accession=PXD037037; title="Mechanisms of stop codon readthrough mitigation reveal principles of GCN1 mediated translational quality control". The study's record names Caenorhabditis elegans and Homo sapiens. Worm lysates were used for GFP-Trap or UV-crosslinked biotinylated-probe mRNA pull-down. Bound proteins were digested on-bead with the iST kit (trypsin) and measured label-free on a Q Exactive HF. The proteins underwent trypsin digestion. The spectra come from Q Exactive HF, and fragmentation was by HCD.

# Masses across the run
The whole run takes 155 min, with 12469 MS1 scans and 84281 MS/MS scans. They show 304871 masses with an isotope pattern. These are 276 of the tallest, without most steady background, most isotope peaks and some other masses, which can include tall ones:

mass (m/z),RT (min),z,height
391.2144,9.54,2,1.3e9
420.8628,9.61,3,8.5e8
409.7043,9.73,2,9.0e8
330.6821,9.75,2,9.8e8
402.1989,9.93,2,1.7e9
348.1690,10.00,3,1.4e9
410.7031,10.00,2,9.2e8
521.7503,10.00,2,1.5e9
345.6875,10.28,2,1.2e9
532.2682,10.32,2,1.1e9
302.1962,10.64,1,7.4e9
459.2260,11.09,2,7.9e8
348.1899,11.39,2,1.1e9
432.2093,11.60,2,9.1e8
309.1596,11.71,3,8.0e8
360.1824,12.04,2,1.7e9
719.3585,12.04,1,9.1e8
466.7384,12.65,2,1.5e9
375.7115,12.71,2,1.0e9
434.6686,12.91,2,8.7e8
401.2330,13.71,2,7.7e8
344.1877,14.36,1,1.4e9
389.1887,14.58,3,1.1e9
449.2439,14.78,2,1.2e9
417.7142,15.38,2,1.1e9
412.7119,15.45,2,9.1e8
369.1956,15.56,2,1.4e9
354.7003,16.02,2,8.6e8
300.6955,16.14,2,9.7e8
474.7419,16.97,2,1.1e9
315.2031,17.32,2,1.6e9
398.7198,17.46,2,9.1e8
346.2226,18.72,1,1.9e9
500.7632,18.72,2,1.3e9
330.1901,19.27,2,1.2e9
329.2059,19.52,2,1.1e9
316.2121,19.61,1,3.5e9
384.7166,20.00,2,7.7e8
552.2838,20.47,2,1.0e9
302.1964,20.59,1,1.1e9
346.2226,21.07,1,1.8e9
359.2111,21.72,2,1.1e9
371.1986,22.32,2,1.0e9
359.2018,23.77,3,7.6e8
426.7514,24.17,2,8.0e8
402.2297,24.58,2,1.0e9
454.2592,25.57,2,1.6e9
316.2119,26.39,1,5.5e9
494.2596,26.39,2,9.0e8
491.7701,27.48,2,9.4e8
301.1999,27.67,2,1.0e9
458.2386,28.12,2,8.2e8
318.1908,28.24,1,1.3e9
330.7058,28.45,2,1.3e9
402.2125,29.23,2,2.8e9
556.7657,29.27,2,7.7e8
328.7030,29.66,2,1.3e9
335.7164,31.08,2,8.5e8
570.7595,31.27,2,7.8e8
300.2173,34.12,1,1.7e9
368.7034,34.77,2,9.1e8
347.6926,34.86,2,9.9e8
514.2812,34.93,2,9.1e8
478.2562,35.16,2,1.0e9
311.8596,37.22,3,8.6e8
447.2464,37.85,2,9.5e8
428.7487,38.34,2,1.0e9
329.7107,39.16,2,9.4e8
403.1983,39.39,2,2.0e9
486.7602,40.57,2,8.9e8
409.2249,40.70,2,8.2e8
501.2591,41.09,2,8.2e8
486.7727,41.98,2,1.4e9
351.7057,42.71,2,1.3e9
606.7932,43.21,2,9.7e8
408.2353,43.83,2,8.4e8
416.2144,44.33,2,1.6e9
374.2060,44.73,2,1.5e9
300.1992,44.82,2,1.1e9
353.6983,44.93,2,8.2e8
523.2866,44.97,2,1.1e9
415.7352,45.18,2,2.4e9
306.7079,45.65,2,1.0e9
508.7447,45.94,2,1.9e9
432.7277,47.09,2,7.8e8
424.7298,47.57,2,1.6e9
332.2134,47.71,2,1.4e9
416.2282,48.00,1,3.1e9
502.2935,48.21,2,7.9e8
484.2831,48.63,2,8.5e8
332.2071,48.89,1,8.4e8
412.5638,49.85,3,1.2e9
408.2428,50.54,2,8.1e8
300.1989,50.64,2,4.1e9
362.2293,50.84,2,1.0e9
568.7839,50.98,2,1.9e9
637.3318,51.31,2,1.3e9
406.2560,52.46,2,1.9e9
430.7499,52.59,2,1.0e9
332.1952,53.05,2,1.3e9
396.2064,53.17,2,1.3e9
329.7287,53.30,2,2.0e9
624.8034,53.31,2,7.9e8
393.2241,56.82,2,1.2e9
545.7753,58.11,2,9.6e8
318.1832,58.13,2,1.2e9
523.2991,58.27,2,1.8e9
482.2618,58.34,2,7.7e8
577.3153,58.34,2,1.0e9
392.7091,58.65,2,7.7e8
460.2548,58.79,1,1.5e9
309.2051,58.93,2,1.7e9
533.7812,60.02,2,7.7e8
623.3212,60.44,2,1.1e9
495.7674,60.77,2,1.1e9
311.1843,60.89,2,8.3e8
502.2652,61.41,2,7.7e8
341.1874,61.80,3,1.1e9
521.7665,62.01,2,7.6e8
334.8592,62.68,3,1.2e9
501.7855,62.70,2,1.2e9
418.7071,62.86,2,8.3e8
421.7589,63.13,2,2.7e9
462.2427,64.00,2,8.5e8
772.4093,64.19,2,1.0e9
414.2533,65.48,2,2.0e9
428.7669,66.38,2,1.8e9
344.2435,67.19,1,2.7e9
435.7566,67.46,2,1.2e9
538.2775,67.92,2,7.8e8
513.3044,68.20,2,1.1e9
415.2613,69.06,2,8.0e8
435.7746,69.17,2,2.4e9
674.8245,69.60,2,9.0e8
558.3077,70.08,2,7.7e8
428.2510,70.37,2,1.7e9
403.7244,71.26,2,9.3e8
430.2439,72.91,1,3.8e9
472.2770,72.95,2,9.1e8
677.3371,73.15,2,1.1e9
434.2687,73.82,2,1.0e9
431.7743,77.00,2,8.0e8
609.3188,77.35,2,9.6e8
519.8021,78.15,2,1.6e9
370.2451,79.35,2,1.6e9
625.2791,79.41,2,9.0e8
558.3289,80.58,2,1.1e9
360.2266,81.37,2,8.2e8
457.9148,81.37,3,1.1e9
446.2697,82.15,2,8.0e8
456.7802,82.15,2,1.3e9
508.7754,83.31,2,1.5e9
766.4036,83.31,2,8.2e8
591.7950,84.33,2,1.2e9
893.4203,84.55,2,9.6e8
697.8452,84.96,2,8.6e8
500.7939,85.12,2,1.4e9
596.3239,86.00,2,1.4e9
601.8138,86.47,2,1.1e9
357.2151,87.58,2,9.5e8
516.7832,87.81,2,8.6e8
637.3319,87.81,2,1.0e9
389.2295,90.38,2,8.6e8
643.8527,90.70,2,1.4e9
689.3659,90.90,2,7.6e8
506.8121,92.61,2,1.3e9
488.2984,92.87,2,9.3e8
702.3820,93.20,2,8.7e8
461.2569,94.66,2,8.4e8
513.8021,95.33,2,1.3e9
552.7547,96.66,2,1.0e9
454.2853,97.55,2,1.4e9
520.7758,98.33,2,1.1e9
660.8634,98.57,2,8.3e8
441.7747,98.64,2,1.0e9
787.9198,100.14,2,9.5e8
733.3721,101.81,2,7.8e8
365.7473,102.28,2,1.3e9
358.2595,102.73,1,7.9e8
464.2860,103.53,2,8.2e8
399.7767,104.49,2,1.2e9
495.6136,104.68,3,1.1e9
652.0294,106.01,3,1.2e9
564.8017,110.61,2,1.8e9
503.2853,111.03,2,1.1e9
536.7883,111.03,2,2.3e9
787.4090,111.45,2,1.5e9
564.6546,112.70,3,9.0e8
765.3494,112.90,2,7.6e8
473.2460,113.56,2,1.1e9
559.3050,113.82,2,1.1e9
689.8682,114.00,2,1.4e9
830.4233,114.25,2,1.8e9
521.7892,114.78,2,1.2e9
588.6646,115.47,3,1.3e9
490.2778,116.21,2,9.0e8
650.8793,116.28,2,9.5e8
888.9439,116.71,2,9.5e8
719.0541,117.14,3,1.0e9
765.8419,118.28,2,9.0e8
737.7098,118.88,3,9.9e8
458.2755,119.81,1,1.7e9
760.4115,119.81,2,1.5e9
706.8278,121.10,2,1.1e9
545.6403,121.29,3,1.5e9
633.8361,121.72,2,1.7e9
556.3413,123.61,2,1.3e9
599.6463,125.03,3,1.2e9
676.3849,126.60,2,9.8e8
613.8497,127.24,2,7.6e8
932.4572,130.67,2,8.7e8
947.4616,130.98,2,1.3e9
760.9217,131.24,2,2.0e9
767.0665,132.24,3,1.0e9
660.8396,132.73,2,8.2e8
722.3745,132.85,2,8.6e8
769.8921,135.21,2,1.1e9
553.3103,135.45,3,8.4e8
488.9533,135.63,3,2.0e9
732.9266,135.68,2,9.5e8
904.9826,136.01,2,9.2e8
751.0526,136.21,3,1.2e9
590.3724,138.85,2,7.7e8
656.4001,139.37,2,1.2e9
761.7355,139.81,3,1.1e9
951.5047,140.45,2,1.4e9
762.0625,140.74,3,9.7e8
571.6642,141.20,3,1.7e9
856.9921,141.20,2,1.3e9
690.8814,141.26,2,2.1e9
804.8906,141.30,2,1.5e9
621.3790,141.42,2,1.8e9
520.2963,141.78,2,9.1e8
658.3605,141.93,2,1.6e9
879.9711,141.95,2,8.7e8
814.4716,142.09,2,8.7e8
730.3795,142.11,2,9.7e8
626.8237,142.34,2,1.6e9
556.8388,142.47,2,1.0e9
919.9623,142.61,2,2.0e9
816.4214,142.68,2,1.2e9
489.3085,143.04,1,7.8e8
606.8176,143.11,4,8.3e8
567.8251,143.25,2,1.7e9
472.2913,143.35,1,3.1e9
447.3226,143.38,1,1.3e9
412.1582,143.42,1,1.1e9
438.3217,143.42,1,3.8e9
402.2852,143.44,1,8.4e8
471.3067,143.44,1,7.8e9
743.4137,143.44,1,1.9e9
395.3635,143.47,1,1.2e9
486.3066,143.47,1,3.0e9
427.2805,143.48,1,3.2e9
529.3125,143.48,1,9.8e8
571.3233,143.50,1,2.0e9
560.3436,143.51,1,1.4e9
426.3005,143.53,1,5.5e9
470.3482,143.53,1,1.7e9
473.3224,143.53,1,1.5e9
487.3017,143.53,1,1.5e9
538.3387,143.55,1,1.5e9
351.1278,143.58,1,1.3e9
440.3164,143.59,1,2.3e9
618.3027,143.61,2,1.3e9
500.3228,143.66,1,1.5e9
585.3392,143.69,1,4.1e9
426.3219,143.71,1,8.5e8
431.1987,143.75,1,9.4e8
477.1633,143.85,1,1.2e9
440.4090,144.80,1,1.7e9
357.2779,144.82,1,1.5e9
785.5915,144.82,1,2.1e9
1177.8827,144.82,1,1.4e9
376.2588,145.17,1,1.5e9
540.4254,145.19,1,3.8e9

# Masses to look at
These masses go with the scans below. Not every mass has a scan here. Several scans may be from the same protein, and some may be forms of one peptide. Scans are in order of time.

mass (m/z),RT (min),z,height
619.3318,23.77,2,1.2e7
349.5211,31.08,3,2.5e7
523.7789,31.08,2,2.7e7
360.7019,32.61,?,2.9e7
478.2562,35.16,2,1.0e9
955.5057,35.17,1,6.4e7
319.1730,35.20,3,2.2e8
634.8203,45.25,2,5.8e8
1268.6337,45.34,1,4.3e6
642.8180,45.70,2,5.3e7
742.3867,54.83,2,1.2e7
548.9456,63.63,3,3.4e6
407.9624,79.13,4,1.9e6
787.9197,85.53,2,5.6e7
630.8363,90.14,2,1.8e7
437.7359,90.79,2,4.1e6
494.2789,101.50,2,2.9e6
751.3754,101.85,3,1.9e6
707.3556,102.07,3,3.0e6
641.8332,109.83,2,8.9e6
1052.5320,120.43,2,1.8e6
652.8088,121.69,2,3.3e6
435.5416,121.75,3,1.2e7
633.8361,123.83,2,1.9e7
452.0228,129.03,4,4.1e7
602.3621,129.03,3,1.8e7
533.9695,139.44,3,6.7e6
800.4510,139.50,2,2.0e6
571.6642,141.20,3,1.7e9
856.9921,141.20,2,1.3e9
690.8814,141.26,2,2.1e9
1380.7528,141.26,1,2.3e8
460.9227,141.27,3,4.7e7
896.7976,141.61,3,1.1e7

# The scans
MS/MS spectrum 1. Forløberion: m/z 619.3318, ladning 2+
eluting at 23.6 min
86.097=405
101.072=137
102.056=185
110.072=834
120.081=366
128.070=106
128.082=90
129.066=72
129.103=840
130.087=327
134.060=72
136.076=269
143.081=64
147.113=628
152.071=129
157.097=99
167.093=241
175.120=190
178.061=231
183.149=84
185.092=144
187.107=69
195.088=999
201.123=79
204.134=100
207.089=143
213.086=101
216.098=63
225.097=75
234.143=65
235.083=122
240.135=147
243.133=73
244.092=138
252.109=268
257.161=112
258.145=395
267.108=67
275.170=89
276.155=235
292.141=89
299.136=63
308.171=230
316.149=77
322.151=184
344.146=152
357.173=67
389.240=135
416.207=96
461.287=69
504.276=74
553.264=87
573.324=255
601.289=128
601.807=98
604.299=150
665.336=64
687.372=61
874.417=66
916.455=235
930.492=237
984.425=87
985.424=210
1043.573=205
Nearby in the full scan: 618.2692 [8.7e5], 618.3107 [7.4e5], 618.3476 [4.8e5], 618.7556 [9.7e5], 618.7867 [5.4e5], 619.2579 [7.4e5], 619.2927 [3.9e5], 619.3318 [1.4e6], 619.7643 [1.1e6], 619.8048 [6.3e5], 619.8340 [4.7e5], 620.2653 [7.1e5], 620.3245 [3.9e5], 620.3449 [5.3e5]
Marked peaks:
mz,ion
86.097,Imm-L/I
102.056,Imm-E
110.072,Imm-H
129.103,y1-H2O
130.087,y1-NH3
147.113,y1
157.097,internal-PS-CO
167.093,a2
185.092,internal-PS
195.088,b2
201.123,internal-SL
243.133,internal-LE
258.145,y2-H2O
276.155,y2
299.136,internal-NPS
308.171,b3
389.240,y3
416.207,b8-H2O^2
573.324,y5
665.336,b6
687.372,y6
930.492,y8
1043.573,y9
Putative IDs:
#1 GHLGK(+58.01)NPSLEK [0.75]
Protein: Large ribosomal subunit protein uL10 (rplp-0, Q93572), if the peptide is right

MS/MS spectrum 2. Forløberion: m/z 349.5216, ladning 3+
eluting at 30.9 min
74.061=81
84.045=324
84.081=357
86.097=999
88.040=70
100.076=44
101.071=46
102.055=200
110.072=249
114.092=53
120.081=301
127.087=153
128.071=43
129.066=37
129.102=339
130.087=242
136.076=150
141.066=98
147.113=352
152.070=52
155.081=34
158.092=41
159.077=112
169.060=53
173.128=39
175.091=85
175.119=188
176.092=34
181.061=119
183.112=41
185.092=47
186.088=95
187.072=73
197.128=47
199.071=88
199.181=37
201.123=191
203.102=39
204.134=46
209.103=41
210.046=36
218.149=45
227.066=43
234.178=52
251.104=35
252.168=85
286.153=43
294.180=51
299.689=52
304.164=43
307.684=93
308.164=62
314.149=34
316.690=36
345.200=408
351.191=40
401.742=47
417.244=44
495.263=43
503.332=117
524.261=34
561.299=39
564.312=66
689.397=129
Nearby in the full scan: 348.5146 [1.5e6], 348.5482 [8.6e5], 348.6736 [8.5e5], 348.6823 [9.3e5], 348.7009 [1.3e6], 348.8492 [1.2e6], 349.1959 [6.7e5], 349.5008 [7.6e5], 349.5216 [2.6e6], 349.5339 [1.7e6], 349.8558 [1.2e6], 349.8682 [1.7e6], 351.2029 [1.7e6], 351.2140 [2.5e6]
Marked peaks:
mz,ion
74.061,y1^2
84.045,Imm-E-H2O
84.081,Imm-K-NH3
86.097,Imm-L/I
88.040,Imm-D
102.055,a1
129.102,y1-H2O
130.087,y1-NH3
147.113,y1
227.066,b2-H2O
252.168,y4^2
307.684,y5-H2O^2
316.690,y5^2
345.200,y6^2
401.742,y7^2
503.332,y4
689.397,y6
Putative IDs:
#1 EDLGEIRSK [0.99]
Protein: Large ribosomal subunit protein uL10 (rplp-0, Q93572)

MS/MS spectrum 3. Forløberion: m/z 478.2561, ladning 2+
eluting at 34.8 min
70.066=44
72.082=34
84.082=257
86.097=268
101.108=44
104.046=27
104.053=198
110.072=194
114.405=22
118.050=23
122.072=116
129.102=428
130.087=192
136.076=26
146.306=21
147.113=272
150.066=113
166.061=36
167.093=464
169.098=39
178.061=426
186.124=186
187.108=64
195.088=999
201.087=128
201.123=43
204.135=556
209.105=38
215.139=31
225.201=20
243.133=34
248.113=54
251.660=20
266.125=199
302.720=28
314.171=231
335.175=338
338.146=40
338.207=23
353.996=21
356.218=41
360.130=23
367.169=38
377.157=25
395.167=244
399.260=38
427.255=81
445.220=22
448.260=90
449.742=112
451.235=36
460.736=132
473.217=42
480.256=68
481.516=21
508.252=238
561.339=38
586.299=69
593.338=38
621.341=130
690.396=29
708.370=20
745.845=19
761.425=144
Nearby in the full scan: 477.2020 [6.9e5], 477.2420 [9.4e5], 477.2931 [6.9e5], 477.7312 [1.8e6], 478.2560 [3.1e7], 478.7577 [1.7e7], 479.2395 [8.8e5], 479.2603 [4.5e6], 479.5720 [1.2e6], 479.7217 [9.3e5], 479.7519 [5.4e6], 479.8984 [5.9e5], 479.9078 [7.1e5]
Marked peaks:
mz,ion
84.082,Imm-K-NH3
86.097,Imm-L/I
101.108,Imm-K
104.053,Imm-M
110.072,Imm-H
129.102,y1-H2O
130.087,y1-NH3
147.113,y1
167.093,a2
186.124,y2-H2O
187.108,y2-NH3
195.088,b2
201.087,internal-AE
204.135,y2
209.105,internal-HA
215.139,internal-EI-CO
243.133,internal-EI
248.113,b3-H2O
266.125,b3
314.171,internal-AEI
335.175,y3
338.146,internal-HAE
338.207,internal-EIL-H2O
356.218,internal-EIL
377.157,b4-H2O
395.167,b4
427.255,internal-AEIL
448.260,y4
449.742,y8^2
480.256,a5
508.252,b5
561.339,y5
593.338,a6
621.341,b6
761.425,y7
Putative IDs:
#1 GHAEILMGK [0.99]
Protein: Large ribosomal subunit protein uL10 (rplp-0, Q93572)

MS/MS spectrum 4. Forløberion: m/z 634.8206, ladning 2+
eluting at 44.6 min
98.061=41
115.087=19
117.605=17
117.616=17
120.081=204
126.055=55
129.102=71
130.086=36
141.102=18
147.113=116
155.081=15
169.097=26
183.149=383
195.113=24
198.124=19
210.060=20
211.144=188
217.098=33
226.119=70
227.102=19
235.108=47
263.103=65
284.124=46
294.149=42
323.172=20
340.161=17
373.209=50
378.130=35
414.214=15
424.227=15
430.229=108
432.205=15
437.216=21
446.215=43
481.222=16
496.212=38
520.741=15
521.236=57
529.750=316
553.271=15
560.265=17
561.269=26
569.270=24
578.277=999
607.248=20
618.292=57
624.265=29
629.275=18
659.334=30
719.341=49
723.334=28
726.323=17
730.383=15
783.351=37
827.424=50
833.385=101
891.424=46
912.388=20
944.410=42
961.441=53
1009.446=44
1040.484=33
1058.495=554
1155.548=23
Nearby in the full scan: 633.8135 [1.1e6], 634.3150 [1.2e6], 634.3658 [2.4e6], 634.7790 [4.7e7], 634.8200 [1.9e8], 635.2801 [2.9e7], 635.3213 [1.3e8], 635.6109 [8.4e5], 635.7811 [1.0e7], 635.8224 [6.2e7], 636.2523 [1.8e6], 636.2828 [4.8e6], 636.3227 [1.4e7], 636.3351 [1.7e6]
Marked peaks:
mz,ion
129.102,y1-H2O
130.086,y1-NH3
147.113,y1
155.081,internal-GP
183.149,a2
195.113,internal-PP
198.124,internal-PQ-CO
211.144,b2
226.119,internal-PQ
227.102,internal-PE
284.124,internal-GPE
323.172,internal-PPQ
340.161,internal-PQN
373.209,y3
430.229,y4
437.216,internal-PPQN
481.222,y9^2
520.741,y10-H2O^2
521.236,y10-NH3^2
529.750,y10^2
561.269,y5
569.270,y11-H2O^2
578.277,y11^2
618.292,y6
629.275,internal-PQNTGM
719.341,y7
833.385,y8
944.410,y9-NH3
961.441,y9
1040.484,y10-H2O
1058.495,y10
1155.548,y11
Putative IDs:
#1 LPPQNTGMGPEK [0.99]
Protein: Large ribosomal subunit protein uL10 (rplp-0, Q93572)

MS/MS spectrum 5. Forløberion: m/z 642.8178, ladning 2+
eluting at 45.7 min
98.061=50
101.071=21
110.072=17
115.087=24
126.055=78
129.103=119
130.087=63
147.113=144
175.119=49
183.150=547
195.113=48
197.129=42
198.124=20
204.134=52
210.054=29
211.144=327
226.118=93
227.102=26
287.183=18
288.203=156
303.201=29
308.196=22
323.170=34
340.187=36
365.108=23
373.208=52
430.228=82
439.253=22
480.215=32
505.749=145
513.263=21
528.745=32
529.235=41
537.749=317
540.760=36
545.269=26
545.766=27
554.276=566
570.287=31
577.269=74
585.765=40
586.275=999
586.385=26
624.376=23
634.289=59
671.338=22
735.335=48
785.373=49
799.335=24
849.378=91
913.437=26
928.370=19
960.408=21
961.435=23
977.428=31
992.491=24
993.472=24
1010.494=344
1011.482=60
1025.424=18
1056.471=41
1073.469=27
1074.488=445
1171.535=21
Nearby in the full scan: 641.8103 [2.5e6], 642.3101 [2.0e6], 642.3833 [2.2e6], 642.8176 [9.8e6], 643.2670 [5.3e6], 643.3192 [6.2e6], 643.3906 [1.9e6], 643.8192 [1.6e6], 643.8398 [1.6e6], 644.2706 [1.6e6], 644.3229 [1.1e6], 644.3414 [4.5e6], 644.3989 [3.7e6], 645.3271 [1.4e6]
Against scan 4, this peptide measures about 15.99 Da heavier. Recurring here: scan 4's b2, y1, y3 and y4. Moved by the same mass: scan 4's y5 to 577.269, y6 to 634.289, y7 to 735.335, y8 to 849.378, y9 to 977.428.
Marked peaks:
mz,ion
101.071,Imm-Q
129.103,y1-H2O
130.087,y1-NH3
147.113,y1
183.150,a2
195.113,internal-PP
198.124,internal-PQ-CO
211.144,b2
226.118,internal-PQ
227.102,internal-PE
308.196,b3
323.170,internal-PPQ
373.208,y3
430.228,y4
480.215,y9-H2O^2
505.749,y10-CH4SO^2
513.263,y5-CH4SO
528.745,y10-H2O^2
529.235,y10-NH3^2
537.749,y10^2
554.276,y11-CH4SO^2
570.287,y6-CH4SO
577.269,y5
586.275,y11^2
634.289,y6
671.338,y7-CH4SO
735.335,y7
849.378,y8
913.437,y9-CH4SO
960.408,y9-NH3
977.428,y9
1010.494,y10-CH4SO
1056.471,y10-H2O
1074.488,y10
1171.535,y11
Putative IDs:
#1 LPPQNTGM(+15.99)GPEK [0.99]
Protein: Large ribosomal subunit protein uL10 (rplp-0, Q93572)

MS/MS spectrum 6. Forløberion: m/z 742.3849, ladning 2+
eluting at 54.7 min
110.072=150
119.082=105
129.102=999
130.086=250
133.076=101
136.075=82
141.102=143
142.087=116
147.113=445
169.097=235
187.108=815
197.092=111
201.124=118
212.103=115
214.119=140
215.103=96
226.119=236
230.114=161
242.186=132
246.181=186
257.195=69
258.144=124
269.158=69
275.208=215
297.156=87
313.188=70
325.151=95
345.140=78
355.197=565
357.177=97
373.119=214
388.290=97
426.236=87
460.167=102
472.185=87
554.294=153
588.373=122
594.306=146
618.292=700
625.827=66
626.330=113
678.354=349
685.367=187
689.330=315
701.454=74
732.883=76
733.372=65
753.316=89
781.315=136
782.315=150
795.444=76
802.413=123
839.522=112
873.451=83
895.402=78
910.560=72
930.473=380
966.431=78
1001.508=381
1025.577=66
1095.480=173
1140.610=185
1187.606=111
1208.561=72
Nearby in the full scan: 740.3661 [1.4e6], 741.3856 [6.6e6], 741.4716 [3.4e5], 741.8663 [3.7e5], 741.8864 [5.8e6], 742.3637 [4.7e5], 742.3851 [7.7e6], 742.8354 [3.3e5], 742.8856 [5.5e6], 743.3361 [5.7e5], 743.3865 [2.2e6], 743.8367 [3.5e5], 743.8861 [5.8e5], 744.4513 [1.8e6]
Marked peaks:
mz,ion
129.102,y1-H2O
130.086,y1-NH3
147.113,y1
226.119,b3
246.181,y2
269.158,a4
297.156,b4
313.188,internal-AGAI
355.197,internal-PAK(+58.01)
373.119,internal-PC(+57.02)D
426.236,internal-APAK(+58.01)
472.185,internal-PC(+57.02)DV
554.294,b6
594.306,y11^2
618.292,y5
678.354,y13^2
689.330,y6
733.372,prec-H2O^2
795.444,b9
802.413,y7
873.451,y8
930.473,y9
1001.508,y10
1187.606,y11
Putative IDs:
#1 GAPAK(+58.01)AGAIAPC(+57.02)DVK [0.75]
Protein: Large ribosomal subunit protein uL10 (rplp-0, Q93572), if the peptide is right

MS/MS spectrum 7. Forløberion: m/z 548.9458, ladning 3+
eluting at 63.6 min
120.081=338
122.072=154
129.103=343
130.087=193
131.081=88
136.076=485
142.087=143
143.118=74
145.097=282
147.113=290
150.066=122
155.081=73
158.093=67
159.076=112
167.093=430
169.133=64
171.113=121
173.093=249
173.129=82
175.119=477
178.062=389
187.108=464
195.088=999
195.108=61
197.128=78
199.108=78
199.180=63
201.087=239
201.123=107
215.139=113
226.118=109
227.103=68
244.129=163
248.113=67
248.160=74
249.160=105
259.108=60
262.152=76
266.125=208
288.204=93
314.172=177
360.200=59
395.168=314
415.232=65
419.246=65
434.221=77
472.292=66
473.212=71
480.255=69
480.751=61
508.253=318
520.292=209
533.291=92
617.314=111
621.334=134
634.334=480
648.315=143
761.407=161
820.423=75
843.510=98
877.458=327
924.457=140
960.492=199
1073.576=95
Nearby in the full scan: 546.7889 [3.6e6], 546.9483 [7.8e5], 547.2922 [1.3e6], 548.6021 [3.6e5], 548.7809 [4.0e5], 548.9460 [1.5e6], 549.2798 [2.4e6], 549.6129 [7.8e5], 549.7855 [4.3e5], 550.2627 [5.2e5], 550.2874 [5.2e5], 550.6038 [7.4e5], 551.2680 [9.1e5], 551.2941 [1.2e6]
Compared with scan 3, the neutral mass is about 689.32 Da heavier. Shared peaks include that scan's b2, b3, b4, b5 and b6.
Marked peaks:
mz,ion
158.093,y1-NH3
167.093,a2
175.119,y1
195.088,b2
248.113,b3-H2O
266.125,b3
288.204,y2
314.172,internal-AEI
395.168,b4
419.246,y3
480.255,a5
508.253,b5
520.292,y4
617.314,y5-NH3
621.334,b6
634.334,y5
877.458,y7
960.492,y8-CH4SO
1073.576,y9-CH4SO
Putative IDs:
#1 GHAEILM(+15.99)GK(+58.01)NTMIR [0.75]
Protein: Large ribosomal subunit protein uL10 (rplp-0, Q93572), if the peptide is right

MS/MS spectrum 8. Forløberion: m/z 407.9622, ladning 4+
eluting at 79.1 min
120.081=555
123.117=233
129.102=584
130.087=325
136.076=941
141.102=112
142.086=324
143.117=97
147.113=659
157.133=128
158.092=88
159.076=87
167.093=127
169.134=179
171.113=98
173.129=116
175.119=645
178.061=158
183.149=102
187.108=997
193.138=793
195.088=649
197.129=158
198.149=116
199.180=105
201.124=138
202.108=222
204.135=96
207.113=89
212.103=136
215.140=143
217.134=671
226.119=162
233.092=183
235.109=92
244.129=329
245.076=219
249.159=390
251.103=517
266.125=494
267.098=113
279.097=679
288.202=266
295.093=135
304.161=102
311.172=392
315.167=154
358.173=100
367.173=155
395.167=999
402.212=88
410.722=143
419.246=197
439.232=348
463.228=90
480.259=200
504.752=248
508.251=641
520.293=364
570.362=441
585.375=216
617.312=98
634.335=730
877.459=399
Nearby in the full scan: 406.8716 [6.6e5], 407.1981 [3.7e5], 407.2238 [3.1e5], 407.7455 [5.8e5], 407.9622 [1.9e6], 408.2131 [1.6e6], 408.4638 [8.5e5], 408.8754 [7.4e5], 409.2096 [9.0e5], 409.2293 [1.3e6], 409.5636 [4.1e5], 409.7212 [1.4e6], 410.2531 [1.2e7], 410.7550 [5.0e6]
Against scan 3, the neutral mass is about 673.32 Da heavier. Shared peaks include that scan's b2, b3, b4 and b5. Moved by the same mass: scan 3's y2 to 877.459 (y7 here).
Marked peaks:
mz,ion
158.092,y1-NH3
167.093,a2
175.119,y1
195.088,b2
266.125,b3
288.202,y2
311.172,b6^2
358.173,internal-GK(+58.01)N
367.173,a4
395.167,b4
410.722,y6^2
419.246,y3
439.232,y7^2
480.259,a5
504.752,y8^2
508.251,b5
520.293,y4
617.312,y5-NH3
634.335,y5
877.459,y7
Putative IDs:
#1 GHAEILMGK(+58.01)NTMIR [0.75]
Protein: Large ribosomal subunit protein uL10 (rplp-0, Q93572), if the peptide is right

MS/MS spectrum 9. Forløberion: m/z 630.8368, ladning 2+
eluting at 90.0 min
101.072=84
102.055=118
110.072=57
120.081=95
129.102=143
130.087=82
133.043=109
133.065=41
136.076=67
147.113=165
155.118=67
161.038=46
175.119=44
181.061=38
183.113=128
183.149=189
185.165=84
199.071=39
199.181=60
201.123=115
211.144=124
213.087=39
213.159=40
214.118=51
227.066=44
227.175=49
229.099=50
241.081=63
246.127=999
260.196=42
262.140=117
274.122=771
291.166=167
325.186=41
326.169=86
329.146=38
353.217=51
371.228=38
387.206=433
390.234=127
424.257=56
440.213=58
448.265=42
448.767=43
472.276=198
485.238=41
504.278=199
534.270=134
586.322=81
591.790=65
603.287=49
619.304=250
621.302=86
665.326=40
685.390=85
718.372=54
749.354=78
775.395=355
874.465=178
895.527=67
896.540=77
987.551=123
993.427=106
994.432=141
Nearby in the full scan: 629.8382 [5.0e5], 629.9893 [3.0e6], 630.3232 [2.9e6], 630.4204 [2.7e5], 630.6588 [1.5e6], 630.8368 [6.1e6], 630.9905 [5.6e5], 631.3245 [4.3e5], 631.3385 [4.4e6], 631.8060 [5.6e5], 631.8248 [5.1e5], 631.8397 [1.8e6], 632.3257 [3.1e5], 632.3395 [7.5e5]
Marked peaks:
mz,ion
129.102,y1-H2O
130.087,y1-NH3
133.043,a1
147.113,y1
185.165,internal-LV-CO
199.181,internal-LL-CO
213.159,internal-LV
214.118,internal-NV
227.175,internal-LL
246.127,a2
274.122,b2
291.166,y3
329.146,internal-VDN
387.206,b3
390.234,y4
504.278,y5
619.304,y6
718.372,y7
775.395,y8
874.465,y9
987.551,y10
Putative IDs:
#1 C(+57.02)LLVGVDNVGSK [0.99]
Protein: Large ribosomal subunit protein uL10 (rplp-0, Q93572)
Probably mixed in: RFTESQEDPLVNPIDK (3+, m/z 629.99): y2 262.140, y4 472.276, b4 534.270, y5 586.322, b5 621.302, y6 685.390, b6 749.354, y8 895.527, b8 993.427

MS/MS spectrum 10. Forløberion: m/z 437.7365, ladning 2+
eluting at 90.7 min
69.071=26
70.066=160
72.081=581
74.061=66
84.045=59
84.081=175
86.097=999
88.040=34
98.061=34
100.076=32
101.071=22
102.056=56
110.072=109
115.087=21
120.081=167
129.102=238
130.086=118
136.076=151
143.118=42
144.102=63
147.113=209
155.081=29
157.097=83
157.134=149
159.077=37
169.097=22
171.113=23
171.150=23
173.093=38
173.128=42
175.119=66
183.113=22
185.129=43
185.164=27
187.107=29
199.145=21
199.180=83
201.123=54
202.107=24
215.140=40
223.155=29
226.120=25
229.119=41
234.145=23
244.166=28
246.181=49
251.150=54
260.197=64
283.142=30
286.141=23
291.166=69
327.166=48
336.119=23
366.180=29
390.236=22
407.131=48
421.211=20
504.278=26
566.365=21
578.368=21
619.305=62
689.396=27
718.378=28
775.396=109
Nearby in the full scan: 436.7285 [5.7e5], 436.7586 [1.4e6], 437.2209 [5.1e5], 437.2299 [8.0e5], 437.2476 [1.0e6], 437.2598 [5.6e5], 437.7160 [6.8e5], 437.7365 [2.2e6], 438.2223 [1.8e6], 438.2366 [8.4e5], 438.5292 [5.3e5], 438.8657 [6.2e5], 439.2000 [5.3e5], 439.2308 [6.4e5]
Against scan 9, this peptide measures about 386.20 Da lighter. Shared peaks include scan 9's y1, y3, y4, y5, y6, y7 and y8.
Marked peaks:
mz,ion
72.081,Imm-V
84.081,Imm-K-NH3
88.040,Imm-D
129.102,a2
130.086,y1-NH3
147.113,y1
157.097,b2
187.107,y4-NH3^2
234.145,y2
291.166,y3
390.236,y4
504.278,y5
619.305,y6
718.378,y7
775.396,y8
Putative IDs:
#1 VGVDNVGSK [0.99]
Protein: Large ribosomal subunit protein uL10 (rplp-0, Q93572)

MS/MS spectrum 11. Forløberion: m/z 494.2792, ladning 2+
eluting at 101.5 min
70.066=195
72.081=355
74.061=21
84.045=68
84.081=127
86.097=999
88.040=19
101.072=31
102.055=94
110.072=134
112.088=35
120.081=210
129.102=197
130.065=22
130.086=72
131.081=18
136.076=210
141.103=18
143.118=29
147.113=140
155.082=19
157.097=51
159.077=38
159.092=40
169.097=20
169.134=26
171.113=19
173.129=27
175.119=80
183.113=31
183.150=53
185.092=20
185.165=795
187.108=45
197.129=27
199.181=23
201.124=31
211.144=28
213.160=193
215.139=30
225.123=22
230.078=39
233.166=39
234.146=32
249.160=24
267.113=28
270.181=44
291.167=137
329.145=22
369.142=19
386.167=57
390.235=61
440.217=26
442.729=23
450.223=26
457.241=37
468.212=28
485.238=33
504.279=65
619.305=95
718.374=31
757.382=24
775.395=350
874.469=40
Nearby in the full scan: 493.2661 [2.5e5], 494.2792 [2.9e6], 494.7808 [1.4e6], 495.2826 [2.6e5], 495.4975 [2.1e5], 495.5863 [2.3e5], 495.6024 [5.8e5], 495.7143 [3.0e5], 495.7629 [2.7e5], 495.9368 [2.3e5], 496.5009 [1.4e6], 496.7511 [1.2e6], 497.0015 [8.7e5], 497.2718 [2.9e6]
Against scan 10, this peptide measures about 113.09 Da heavier. Recurring here: scan 10's y1, y2, y3, y4, y5, y6, y7 and y8. Shifted by that mass: that scan's b2 to 270.181 (b3 here).
Marked peaks:
mz,ion
72.081,Imm-V
84.081,Imm-K-NH3
86.097,Imm-L/I
88.040,Imm-D
129.102,y1-H2O
130.086,y1-NH3
147.113,y1
157.097,internal-VG
185.165,a2
213.160,b2
230.078,internal-DN
234.146,y2
270.181,b3
291.167,y3
329.145,internal-VDN
386.167,internal-GVDN
390.235,y4
504.279,y5
619.305,y6
718.374,y7
757.382,y8-H2O
775.395,y8
874.469,y9
Putative IDs:
#1 LVGVDNVGSK [0.99]
Protein: Large ribosomal subunit protein uL10 (rplp-0, Q93572)

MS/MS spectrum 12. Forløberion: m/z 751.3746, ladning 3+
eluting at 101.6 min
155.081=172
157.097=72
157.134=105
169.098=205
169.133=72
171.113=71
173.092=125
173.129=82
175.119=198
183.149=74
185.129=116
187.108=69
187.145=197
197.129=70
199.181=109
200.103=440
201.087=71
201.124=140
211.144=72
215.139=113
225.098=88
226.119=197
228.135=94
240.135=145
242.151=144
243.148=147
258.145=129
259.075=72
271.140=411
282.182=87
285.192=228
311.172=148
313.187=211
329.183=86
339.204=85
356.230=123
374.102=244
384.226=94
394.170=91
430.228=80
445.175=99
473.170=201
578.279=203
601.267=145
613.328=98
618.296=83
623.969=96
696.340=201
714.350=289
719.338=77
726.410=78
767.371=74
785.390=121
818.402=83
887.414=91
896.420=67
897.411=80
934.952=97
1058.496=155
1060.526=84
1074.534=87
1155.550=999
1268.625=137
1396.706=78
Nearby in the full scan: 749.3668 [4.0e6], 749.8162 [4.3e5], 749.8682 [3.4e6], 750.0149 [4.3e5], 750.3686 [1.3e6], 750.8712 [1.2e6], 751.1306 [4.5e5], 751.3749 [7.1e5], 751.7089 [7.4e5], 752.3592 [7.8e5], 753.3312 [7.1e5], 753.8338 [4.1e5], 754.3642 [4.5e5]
Marked peaks: no ion series assigned
Putative IDs: unidentified

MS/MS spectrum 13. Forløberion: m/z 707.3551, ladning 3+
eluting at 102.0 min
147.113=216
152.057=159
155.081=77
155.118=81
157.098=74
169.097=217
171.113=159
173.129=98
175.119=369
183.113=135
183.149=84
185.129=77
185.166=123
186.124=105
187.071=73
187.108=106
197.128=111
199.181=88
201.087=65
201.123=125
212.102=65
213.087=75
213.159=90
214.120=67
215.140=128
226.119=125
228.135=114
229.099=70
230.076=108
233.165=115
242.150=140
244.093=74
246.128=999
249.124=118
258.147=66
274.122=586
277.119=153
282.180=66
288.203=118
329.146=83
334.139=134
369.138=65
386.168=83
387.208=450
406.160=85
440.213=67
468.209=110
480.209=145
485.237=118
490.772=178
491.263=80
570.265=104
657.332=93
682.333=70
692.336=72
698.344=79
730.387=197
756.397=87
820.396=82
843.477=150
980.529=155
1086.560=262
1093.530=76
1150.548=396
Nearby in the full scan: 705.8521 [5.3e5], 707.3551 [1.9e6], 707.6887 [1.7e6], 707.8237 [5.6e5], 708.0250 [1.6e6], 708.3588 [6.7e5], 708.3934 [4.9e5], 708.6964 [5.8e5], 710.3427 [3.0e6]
Relative to scan 9, the neutral mass is about 859.38 Da heavier. The peaks in common include scan 9's b2 and b3. Shifted by that mass: scan 9's y3 to 1150.548 (y9 here).
Marked peaks:
mz,ion
175.119,y1
246.128,a2
274.122,b2
288.203,y2
329.146,internal-VDN
386.168,internal-GVDN
387.208,b3
682.333,y11^2
692.336,y5
756.397,y6-CH4SO
820.396,y6
980.529,y17^2
1086.560,y9-CH4SO
1093.530,y8
1150.548,y9
Putative IDs:
#1 C(+57.02)LLVGVDNVGSK(+58.01)QM(+15.99)QEIR [0.75]
Protein: Large ribosomal subunit protein uL10 (rplp-0, Q93572), if the peptide is right

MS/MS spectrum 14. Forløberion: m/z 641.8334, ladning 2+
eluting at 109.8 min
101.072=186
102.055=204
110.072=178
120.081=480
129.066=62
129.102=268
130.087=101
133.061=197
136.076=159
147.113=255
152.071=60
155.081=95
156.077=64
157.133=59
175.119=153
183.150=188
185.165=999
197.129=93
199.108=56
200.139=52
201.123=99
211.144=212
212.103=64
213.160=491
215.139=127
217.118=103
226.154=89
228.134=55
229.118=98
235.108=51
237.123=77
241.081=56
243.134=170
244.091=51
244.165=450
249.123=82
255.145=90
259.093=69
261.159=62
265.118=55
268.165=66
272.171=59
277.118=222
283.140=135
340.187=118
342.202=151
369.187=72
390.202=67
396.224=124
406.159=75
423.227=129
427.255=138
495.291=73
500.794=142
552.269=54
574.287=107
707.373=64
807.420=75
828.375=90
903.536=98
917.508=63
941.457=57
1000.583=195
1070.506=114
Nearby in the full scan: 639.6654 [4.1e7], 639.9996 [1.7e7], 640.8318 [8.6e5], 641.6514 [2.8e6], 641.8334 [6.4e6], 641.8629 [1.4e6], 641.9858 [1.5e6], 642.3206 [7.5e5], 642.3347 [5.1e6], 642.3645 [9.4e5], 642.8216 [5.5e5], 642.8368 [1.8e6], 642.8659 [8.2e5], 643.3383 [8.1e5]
Marked peaks: no ion series assigned
Putative IDs: none found

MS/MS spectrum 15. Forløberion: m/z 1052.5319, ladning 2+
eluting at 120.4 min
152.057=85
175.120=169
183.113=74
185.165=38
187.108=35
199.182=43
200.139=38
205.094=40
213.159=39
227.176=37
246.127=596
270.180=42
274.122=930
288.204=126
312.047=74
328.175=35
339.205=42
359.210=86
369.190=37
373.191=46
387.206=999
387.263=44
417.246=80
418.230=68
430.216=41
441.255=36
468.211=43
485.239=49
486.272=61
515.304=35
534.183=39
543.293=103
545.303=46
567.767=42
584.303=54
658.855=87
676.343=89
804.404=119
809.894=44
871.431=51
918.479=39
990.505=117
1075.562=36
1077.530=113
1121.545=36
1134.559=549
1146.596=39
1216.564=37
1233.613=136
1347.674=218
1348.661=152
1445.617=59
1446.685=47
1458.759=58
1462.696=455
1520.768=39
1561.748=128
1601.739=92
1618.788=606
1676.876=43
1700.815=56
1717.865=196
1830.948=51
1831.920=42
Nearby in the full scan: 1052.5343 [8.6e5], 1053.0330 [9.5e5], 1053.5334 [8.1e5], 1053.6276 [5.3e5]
Relative to scan 9, this peptide measures about 843.39 Da heavier. Shared peaks include that scan's b2 and b3. Shifted by that mass: that scan's y1 to 990.505 (y7 here), y3 to 1134.559 (y9 here), y4 to 1233.613 (y10 here), y5 to 1347.674 (y11 here), y6 to 1462.696 (y12 here).
Marked peaks:
mz,ion
175.120,y1
185.165,internal-LV-CO
199.182,internal-LL-CO
213.159,internal-LV
227.176,internal-LL
246.127,a2
270.180,internal-LVG
274.122,b2
288.204,y2
359.210,a3
369.190,b3-H2O
387.206,b3
417.246,y3
486.272,b4
515.304,a5
543.293,b5
545.303,y4
676.343,y5
804.404,y6
809.894,y14^2
871.431,b8
990.505,y7
1077.530,y8
1134.559,y9
1233.613,y10
1347.674,y11
1462.696,y12
1561.748,y13
1601.739,y14-NH3
1618.788,y14
1700.815,y15-NH3
1717.865,y15
1830.948,y16
Putative IDs:
#1 C(+57.02)LLVGVDNVGSK(+58.01)QMQEIR [0.75]
Protein: Large ribosomal subunit protein uL10 (rplp-0, Q93572), if the peptide is right

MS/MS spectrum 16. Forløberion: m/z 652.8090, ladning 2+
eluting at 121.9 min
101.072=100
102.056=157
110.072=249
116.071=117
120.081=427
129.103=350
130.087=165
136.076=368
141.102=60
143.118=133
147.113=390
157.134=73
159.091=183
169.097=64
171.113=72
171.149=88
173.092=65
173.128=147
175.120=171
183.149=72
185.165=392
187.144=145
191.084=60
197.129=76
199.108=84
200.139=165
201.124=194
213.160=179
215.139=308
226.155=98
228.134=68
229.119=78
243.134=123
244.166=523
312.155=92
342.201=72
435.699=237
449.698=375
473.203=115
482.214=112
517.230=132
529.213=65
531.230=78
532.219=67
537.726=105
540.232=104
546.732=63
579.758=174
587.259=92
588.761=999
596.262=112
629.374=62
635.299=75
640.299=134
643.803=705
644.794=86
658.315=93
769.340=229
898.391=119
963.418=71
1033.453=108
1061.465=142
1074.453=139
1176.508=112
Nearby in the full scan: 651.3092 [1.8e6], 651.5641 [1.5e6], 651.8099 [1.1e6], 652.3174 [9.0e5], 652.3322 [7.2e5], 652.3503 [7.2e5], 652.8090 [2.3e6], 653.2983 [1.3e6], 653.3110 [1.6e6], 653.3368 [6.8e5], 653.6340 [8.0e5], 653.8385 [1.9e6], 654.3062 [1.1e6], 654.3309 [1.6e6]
Marked peaks:
mz,ion
102.056,Imm-E
120.081,Imm-F
129.103,y1-H2O
130.087,y1-NH3
136.076,Imm-Y
147.113,y1
185.165,a2
201.124,internal-VE-CO
213.160,b2
215.139,internal-EL-CO
226.155,y2-H2O
229.119,internal-VE
243.134,internal-EL
244.166,y2
342.201,b3
473.203,y7-H2O^2
482.214,y7^2
537.726,y8-H2O^2
546.732,y8^2
587.259,y9-H2O^2
596.262,y9^2
643.803,prec-H2O^2
769.340,b6
898.391,b7
963.418,y7
1033.453,a8
1061.465,b8
1074.453,y8-H2O
Putative IDs:
#1 LVELFEEYPK, carrying a calcium ion in place of two protons (+37.947 Da) at an undetermined site [0.90]
Protein: Large ribosomal subunit protein uL10 (rplp-0, Q93572)

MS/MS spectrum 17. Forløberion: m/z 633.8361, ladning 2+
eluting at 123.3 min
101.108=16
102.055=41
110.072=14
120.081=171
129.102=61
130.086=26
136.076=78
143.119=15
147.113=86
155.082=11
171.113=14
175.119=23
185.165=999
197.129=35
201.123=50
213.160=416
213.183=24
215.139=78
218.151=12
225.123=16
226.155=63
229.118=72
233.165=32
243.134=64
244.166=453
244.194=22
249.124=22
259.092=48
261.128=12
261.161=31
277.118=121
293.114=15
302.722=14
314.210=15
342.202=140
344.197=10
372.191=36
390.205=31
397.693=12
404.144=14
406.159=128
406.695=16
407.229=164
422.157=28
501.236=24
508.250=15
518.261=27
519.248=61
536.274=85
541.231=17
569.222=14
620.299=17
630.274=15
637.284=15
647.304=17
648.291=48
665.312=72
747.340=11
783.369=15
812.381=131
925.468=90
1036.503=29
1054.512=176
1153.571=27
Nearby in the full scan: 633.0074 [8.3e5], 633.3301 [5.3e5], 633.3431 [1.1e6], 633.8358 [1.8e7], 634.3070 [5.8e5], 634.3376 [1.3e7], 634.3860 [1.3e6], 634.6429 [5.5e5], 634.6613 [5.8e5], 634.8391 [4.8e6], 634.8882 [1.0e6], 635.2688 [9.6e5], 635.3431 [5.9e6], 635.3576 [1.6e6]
Compared with scan 16, this peptide measures about 37.95 Da lighter. Shared peaks include scan 16's b2, b3, y1 and y2. Moved by the same mass: that scan's y7 to 925.468.
Marked peaks:
mz,ion
101.108,Imm-K
102.055,Imm-E
120.081,Imm-F
129.102,y1-H2O
130.086,y1-NH3
136.076,Imm-Y
147.113,y1
185.165,a2
201.123,internal-VE-CO
213.160,b2
215.139,internal-EL-CO
225.123,internal-EL-H2O
226.155,y2-H2O
229.118,internal-VE
233.165,internal-LF-CO
243.134,internal-EL
244.166,y2
249.124,internal-FE-CO
259.092,internal-EE
261.161,internal-LF
277.118,internal-FE
293.114,internal-EY
314.210,a3
342.202,b3
390.205,y3-NH3
397.693,y6-H2O^2
404.144,internal-EEY-H2O
406.159,internal-FEE
406.695,y6^2
407.229,y3
422.157,internal-EEY
518.261,y4-H2O
519.248,y4-NH3
536.274,y4
569.222,internal-FEEY
647.304,y5-H2O
648.291,y5-NH3
665.312,y5
812.381,y6
925.468,y7
1036.503,y8-H2O
1054.512,y8
1153.571,y9
Putative IDs:
#1 LVELFEEYPK [0.99]
Protein: Large ribosomal subunit protein uL10 (rplp-0, Q93572)

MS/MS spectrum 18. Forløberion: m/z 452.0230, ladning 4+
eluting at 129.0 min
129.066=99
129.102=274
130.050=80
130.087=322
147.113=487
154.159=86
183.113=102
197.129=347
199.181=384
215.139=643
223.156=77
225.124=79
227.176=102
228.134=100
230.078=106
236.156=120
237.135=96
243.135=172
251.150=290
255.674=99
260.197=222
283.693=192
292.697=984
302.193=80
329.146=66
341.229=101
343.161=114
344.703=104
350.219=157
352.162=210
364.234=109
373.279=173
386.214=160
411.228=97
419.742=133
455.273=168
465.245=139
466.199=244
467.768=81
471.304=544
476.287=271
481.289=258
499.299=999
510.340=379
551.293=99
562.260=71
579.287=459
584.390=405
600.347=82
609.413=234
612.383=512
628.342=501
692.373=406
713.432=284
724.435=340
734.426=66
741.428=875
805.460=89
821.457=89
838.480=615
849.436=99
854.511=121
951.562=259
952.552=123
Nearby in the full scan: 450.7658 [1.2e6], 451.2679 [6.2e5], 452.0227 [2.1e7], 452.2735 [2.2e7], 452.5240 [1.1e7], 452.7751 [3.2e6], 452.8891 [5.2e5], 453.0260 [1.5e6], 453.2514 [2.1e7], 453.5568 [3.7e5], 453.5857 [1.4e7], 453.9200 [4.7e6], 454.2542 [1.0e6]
Marked peaks:
mz,ion
129.102,y1-H2O
130.087,y1-NH3
147.113,y1
197.129,internal-TI-H2O
199.181,internal-IL-CO
215.139,internal-TI
223.156,internal-HL-CO
225.124,internal-IE-H2O
227.176,internal-IL
228.134,internal-LN
230.078,internal-ND
237.135,internal-VH
243.135,internal-IE
251.150,internal-HL
255.674,y4^2
260.197,y2
329.146,internal-NDV
341.229,b3
343.161,internal-LND
350.219,internal-VHL
352.162,internal-DVH
364.234,internal-HLI
373.279,y3
386.214,internal-ARGT
411.228,y7-NH3^2
419.742,y7^2
465.245,internal-DVHL
467.768,y8-NH3^2
471.304,a5
476.287,y8^2
481.289,b5-H2O
499.299,b5
510.340,y4
584.390,a6
609.413,y5
612.383,b6
713.432,a7
724.435,y6
741.428,b7
821.457,y7-NH3
838.480,y7
854.511,b8
951.562,y8
Putative IDs:
#1 IARGTIEILNDVHLIK [0.99]
Protein: Large ribosomal subunit protein uL10 (rplp-0, Q93572)

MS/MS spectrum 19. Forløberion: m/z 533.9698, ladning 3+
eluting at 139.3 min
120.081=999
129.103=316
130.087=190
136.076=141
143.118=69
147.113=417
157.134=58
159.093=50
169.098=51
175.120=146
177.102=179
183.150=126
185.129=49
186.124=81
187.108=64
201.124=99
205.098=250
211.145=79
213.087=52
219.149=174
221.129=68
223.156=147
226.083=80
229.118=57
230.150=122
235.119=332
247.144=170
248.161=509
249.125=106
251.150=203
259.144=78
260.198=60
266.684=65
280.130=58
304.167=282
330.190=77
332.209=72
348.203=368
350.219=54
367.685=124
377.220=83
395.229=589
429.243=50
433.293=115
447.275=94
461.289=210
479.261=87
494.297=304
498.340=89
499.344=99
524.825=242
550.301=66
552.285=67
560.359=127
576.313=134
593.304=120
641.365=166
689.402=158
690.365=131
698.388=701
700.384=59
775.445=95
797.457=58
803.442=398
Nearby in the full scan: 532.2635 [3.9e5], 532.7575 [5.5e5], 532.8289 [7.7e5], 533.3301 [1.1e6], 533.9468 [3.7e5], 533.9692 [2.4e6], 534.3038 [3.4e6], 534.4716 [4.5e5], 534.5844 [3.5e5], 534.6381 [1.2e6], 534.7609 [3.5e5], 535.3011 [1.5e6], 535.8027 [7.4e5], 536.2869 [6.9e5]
Marked peaks:
mz,ion
120.081,Imm-F
129.103,y1-H2O
130.087,y1-NH3
147.113,y1
177.102,internal-GF-CO
183.150,a2
201.124,internal-VE-CO
205.098,internal-GF
211.145,b2
219.149,internal-FV-CO
221.129,internal-FT-CO
223.156,internal-HI-CO
229.118,internal-VE
230.150,y2-H2O
235.119,internal-PH
247.144,internal-FV
248.161,y2
249.125,internal-FT
251.150,internal-HI
304.167,internal-VGF
330.190,b3-H2O
348.203,b3
350.219,internal-HIV
377.220,y3-H2O
395.229,y3
433.293,a4
447.275,internal-PHIV
461.289,b4
479.261,internal-HIVE
494.297,y4
560.359,b5
576.313,internal-PHIVE
641.365,y5
689.402,b6
698.388,y6
775.445,a7
797.457,y7
803.442,b7
Putative IDs:
#1 LPHIVENVGFVFTK [0.99]
Protein: Large ribosomal subunit protein uL10 (rplp-0, Q93572)

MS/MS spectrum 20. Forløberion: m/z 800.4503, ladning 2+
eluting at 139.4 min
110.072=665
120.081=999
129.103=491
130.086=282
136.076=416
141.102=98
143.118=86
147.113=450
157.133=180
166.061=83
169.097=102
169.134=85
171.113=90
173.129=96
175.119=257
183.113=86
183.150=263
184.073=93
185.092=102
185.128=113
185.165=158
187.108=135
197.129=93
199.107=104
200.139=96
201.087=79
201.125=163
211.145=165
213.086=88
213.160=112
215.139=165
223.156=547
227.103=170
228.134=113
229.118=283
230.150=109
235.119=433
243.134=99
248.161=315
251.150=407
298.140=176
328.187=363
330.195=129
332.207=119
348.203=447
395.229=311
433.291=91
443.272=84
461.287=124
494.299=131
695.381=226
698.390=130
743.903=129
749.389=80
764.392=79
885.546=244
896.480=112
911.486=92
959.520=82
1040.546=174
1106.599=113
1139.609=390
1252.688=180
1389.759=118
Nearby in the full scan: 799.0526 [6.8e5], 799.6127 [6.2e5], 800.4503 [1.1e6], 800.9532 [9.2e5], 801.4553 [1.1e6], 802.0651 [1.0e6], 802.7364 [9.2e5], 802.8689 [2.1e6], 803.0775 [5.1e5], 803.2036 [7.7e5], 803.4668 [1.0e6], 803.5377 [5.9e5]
The same neutral mass as scan 19, at another charge and at about the same time. The peaks in common include that scan's b2, b3, b4, y1, y2, y3, y4 and y6.
Marked peaks:
mz,ion
110.072,Imm-H
120.081,Imm-F
129.103,y1-H2O
130.086,y1-NH3
147.113,y1
183.150,a2
185.165,internal-IV-CO
201.125,internal-VE-CO
211.145,b2
213.160,internal-IV
223.156,internal-HI-CO
229.118,internal-VE
230.150,y2-H2O
235.119,internal-PH
248.161,y2
251.150,internal-HI
330.195,b3-H2O
348.203,b3
395.229,y3
433.291,a4
443.272,b4-H2O
461.287,b4
494.299,y4
695.381,y12^2
698.390,y6
743.903,y13^2
911.486,y8
959.520,b9
1040.546,y9
1106.599,b10
1139.609,y10
1252.688,y11
1389.759,y12
Putative IDs:
#1 LPHIVENVGFVFTK [0.99]
Protein: Large ribosomal subunit protein uL10 (rplp-0, Q93572)

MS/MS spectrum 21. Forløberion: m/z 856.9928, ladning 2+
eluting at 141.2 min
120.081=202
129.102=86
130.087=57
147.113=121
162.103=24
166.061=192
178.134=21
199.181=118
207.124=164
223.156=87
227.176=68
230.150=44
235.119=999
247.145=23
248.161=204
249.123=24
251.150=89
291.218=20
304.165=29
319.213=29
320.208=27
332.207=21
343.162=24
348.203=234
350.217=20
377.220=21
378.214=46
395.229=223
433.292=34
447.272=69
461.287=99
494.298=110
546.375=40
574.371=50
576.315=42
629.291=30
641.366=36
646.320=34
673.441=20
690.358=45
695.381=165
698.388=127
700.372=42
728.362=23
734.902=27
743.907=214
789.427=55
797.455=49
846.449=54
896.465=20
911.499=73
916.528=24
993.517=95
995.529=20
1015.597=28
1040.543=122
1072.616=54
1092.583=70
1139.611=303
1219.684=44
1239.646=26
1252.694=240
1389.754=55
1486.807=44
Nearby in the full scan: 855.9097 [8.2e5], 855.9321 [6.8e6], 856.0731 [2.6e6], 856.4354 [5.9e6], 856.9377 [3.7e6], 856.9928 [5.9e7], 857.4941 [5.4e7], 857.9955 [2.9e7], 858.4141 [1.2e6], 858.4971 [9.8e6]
Compared with scan 19, this peptide measures about 113.08 Da heavier. Recurring here: that scan's y1, y2, y3, y4, y5, y6 and y7. Shifted by that mass: scan 19's b3 to 461.287 (b4 here), b4 to 574.371 (b5 here), b5 to 673.441 (b6 here), b7 to 916.528 (b8 here).
Marked peaks:
mz,ion
120.081,Imm-F
129.102,y1-H2O
130.087,y1-NH3
147.113,y1
199.181,a2
207.124,internal-PH-CO
223.156,internal-HI-CO
227.176,b2
230.150,y2-H2O
235.119,internal-PH
247.145,internal-FV
248.161,y2
249.123,internal-FT
251.150,internal-HI
304.165,internal-VGF
343.162,internal-VEN
348.203,internal-LPH
350.217,internal-HIV
377.220,y3-H2O
395.229,y3
433.292,a4
447.272,internal-PHIV
461.287,b4
494.298,y4
546.375,a5
574.371,b5
576.315,internal-PHIVE
641.366,y5
673.441,b6
690.358,internal-PHIVEN
695.381,y12^2
698.388,y6
734.902,y13-H2O^2
743.907,y13^2
797.455,y7
911.499,y8
916.528,b8
1015.597,b9
1040.543,y9
1072.616,b10
1139.611,y10
1219.684,b11
1252.694,y11
1389.754,y12
1486.807,y13
Putative IDs:
#1 LLPHIVENVGFVFTK [0.99]
Protein: Large ribosomal subunit protein uL10 (rplp-0, Q93572)

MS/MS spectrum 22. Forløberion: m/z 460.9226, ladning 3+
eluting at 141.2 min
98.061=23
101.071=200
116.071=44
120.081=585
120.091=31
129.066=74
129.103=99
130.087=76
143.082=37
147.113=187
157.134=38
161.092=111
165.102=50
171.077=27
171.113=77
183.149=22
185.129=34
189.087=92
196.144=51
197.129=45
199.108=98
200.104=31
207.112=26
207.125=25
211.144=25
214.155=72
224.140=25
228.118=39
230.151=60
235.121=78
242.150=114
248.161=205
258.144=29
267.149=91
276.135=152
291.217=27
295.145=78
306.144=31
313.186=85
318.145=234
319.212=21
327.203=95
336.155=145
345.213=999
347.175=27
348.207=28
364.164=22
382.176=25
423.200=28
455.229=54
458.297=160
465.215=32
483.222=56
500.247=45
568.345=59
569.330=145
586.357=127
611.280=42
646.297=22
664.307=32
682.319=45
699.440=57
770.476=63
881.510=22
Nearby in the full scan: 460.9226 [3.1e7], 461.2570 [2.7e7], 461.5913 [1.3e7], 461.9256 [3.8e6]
Marked peaks:
mz,ion
101.071,Imm-Q
116.071,y2-NH3^2
120.081,Imm-F
129.103,y1-H2O
130.087,y1-NH3
147.113,y1
157.134,internal-AL-CO
161.092,a2
171.077,b2-H2O
171.113,internal-PT-CO
183.149,internal-IP-CO
185.129,internal-AL
189.087,b2
199.108,internal-PT
200.104,internal-QA
211.144,internal-IP
214.155,internal-LQ-CO
230.151,y2-H2O
242.150,internal-LQ
248.161,y2
267.149,internal-FF-CO
276.135,internal-FQ
295.145,internal-FF
313.186,internal-QAL
318.145,b3-H2O
327.203,y3-H2O
336.155,b3
345.213,y3
364.164,internal-SFF-H2O
382.176,internal-SFF
423.200,internal-FFQ
455.229,a4
458.297,y4
465.215,b4-H2O
483.222,b4
568.345,y5-H2O
569.330,y5-NH3
586.357,y5
611.280,b5
664.307,b6-H2O
682.319,b6
699.440,y6
770.476,y7
881.510,y8-NH3
Putative IDs:
#1 TSFFQALQIPTK [0.99]
Protein: Large ribosomal subunit protein uL10 (rplp-0, Q93572)

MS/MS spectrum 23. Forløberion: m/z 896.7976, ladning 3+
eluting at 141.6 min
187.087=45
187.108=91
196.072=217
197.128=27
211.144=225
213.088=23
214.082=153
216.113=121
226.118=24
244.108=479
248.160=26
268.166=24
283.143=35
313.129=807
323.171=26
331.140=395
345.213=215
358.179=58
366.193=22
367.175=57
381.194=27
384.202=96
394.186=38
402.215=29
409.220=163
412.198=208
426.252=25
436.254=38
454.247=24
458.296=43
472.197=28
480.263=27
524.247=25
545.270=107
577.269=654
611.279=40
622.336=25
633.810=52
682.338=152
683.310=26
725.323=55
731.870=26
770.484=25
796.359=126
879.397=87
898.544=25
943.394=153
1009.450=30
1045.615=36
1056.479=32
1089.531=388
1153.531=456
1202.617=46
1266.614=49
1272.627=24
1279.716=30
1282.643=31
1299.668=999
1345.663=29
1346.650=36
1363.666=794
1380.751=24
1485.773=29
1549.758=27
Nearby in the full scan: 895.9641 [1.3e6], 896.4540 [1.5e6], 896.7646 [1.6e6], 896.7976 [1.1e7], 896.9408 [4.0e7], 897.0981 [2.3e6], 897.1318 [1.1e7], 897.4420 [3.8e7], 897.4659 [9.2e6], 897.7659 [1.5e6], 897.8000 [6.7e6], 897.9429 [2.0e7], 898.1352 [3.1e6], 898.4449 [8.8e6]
Marked peaks:
mz,ion
211.144,b2
248.160,y2
345.213,y3
436.254,b4
458.296,y4
770.484,y7
879.397,b9-NH3
898.544,y8
1045.615,y9
1279.716,y11
1380.751,y12
Putative IDs:
#1 LPPQNTGMGPEK(+58.01)TSFFQALQIPTK [0.35]
Protein: Large ribosomal subunit protein uL10 (rplp-0, Q93572), if the peptide is right

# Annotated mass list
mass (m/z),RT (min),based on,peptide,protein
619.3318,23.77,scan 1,GHLGK(+58.01)NPSLEK (uncertain),"rplp-0, if the peptide is right"
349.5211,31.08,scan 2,EDLGEIRSK,rplp-0
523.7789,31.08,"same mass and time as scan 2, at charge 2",EDLGEIRSK,rplp-0
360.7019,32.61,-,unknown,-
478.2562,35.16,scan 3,GHAEILMGK,rplp-0
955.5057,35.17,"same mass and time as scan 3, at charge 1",GHAEILMGK,rplp-0
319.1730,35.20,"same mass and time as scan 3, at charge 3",GHAEILMGK,rplp-0
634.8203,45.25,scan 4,LPPQNTGMGPEK,rplp-0
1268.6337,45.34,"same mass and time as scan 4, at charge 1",LPPQNTGMGPEK,rplp-0
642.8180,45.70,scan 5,LPPQNTGM(+15.99)GPEK,rplp-0
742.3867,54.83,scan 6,GAPAK(+58.01)AGAIAPC(+57.02)DVK (uncertain),"rplp-0, if the peptide is right"
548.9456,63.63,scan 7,GHAEILM(+15.99)GK(+58.01)NTMIR (uncertain),"rplp-0, if the peptide is right"
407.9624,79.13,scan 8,GHAEILMGK(+58.01)NTMIR (uncertain),"rplp-0, if the peptide is right"
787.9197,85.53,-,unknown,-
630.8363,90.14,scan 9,C(+57.02)LLVGVDNVGSK,rplp-0
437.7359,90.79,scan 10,VGVDNVGSK,rplp-0
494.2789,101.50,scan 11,LVGVDNVGSK,rplp-0
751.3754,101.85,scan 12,unknown,-
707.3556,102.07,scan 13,C(+57.02)LLVGVDNVGSK(+58.01)QM(+15.99)QEIR (uncertain),"rplp-0, if the peptide is right"
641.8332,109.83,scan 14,unknown,-
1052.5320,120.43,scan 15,C(+57.02)LLVGVDNVGSK(+58.01)QMQEIR (uncertain),"rplp-0, if the peptide is right"
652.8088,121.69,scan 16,"LVELFEEYPK, carrying a calcium ion in place of two protons (+37.947 Da) at an undetermined site",rplp-0
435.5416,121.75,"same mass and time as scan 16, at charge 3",LVELFEEYPK with a calcium ion in place of two protons (+37.947 Da) (unlocalised),rplp-0
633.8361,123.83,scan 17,LVELFEEYPK,rplp-0
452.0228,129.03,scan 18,IARGTIEILNDVHLIK,rplp-0
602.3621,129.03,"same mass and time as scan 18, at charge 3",IARGTIEILNDVHLIK,rplp-0
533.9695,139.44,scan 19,LPHIVENVGFVFTK,rplp-0
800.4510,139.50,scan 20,LPHIVENVGFVFTK,rplp-0
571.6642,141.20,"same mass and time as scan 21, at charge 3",LLPHIVENVGFVFTK,rplp-0
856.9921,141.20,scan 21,LLPHIVENVGFVFTK,rplp-0
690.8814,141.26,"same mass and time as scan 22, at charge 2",TSFFQALQIPTK,rplp-0
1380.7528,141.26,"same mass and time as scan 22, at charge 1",TSFFQALQIPTK,rplp-0
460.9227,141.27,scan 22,TSFFQALQIPTK,rplp-0
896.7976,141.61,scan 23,LPPQNTGMGPEK(+58.01)TSFFQALQIPTK (only a guess),"rplp-0, if the peptide is right"

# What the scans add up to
- Scans 2, 3, 4, 5, 9, 10, 11, 16, 17, 18, 19, 20, 21 and 22: 11 peptides of Large ribosomal subunit protein uL10 (rplp-0, Q93572). These scans cover residues 17-38, 49-57, 78-101 and 123-162 of its 312 residues. Scans 1, 6, 7, 8, 13, 15 and 23 may belong here too.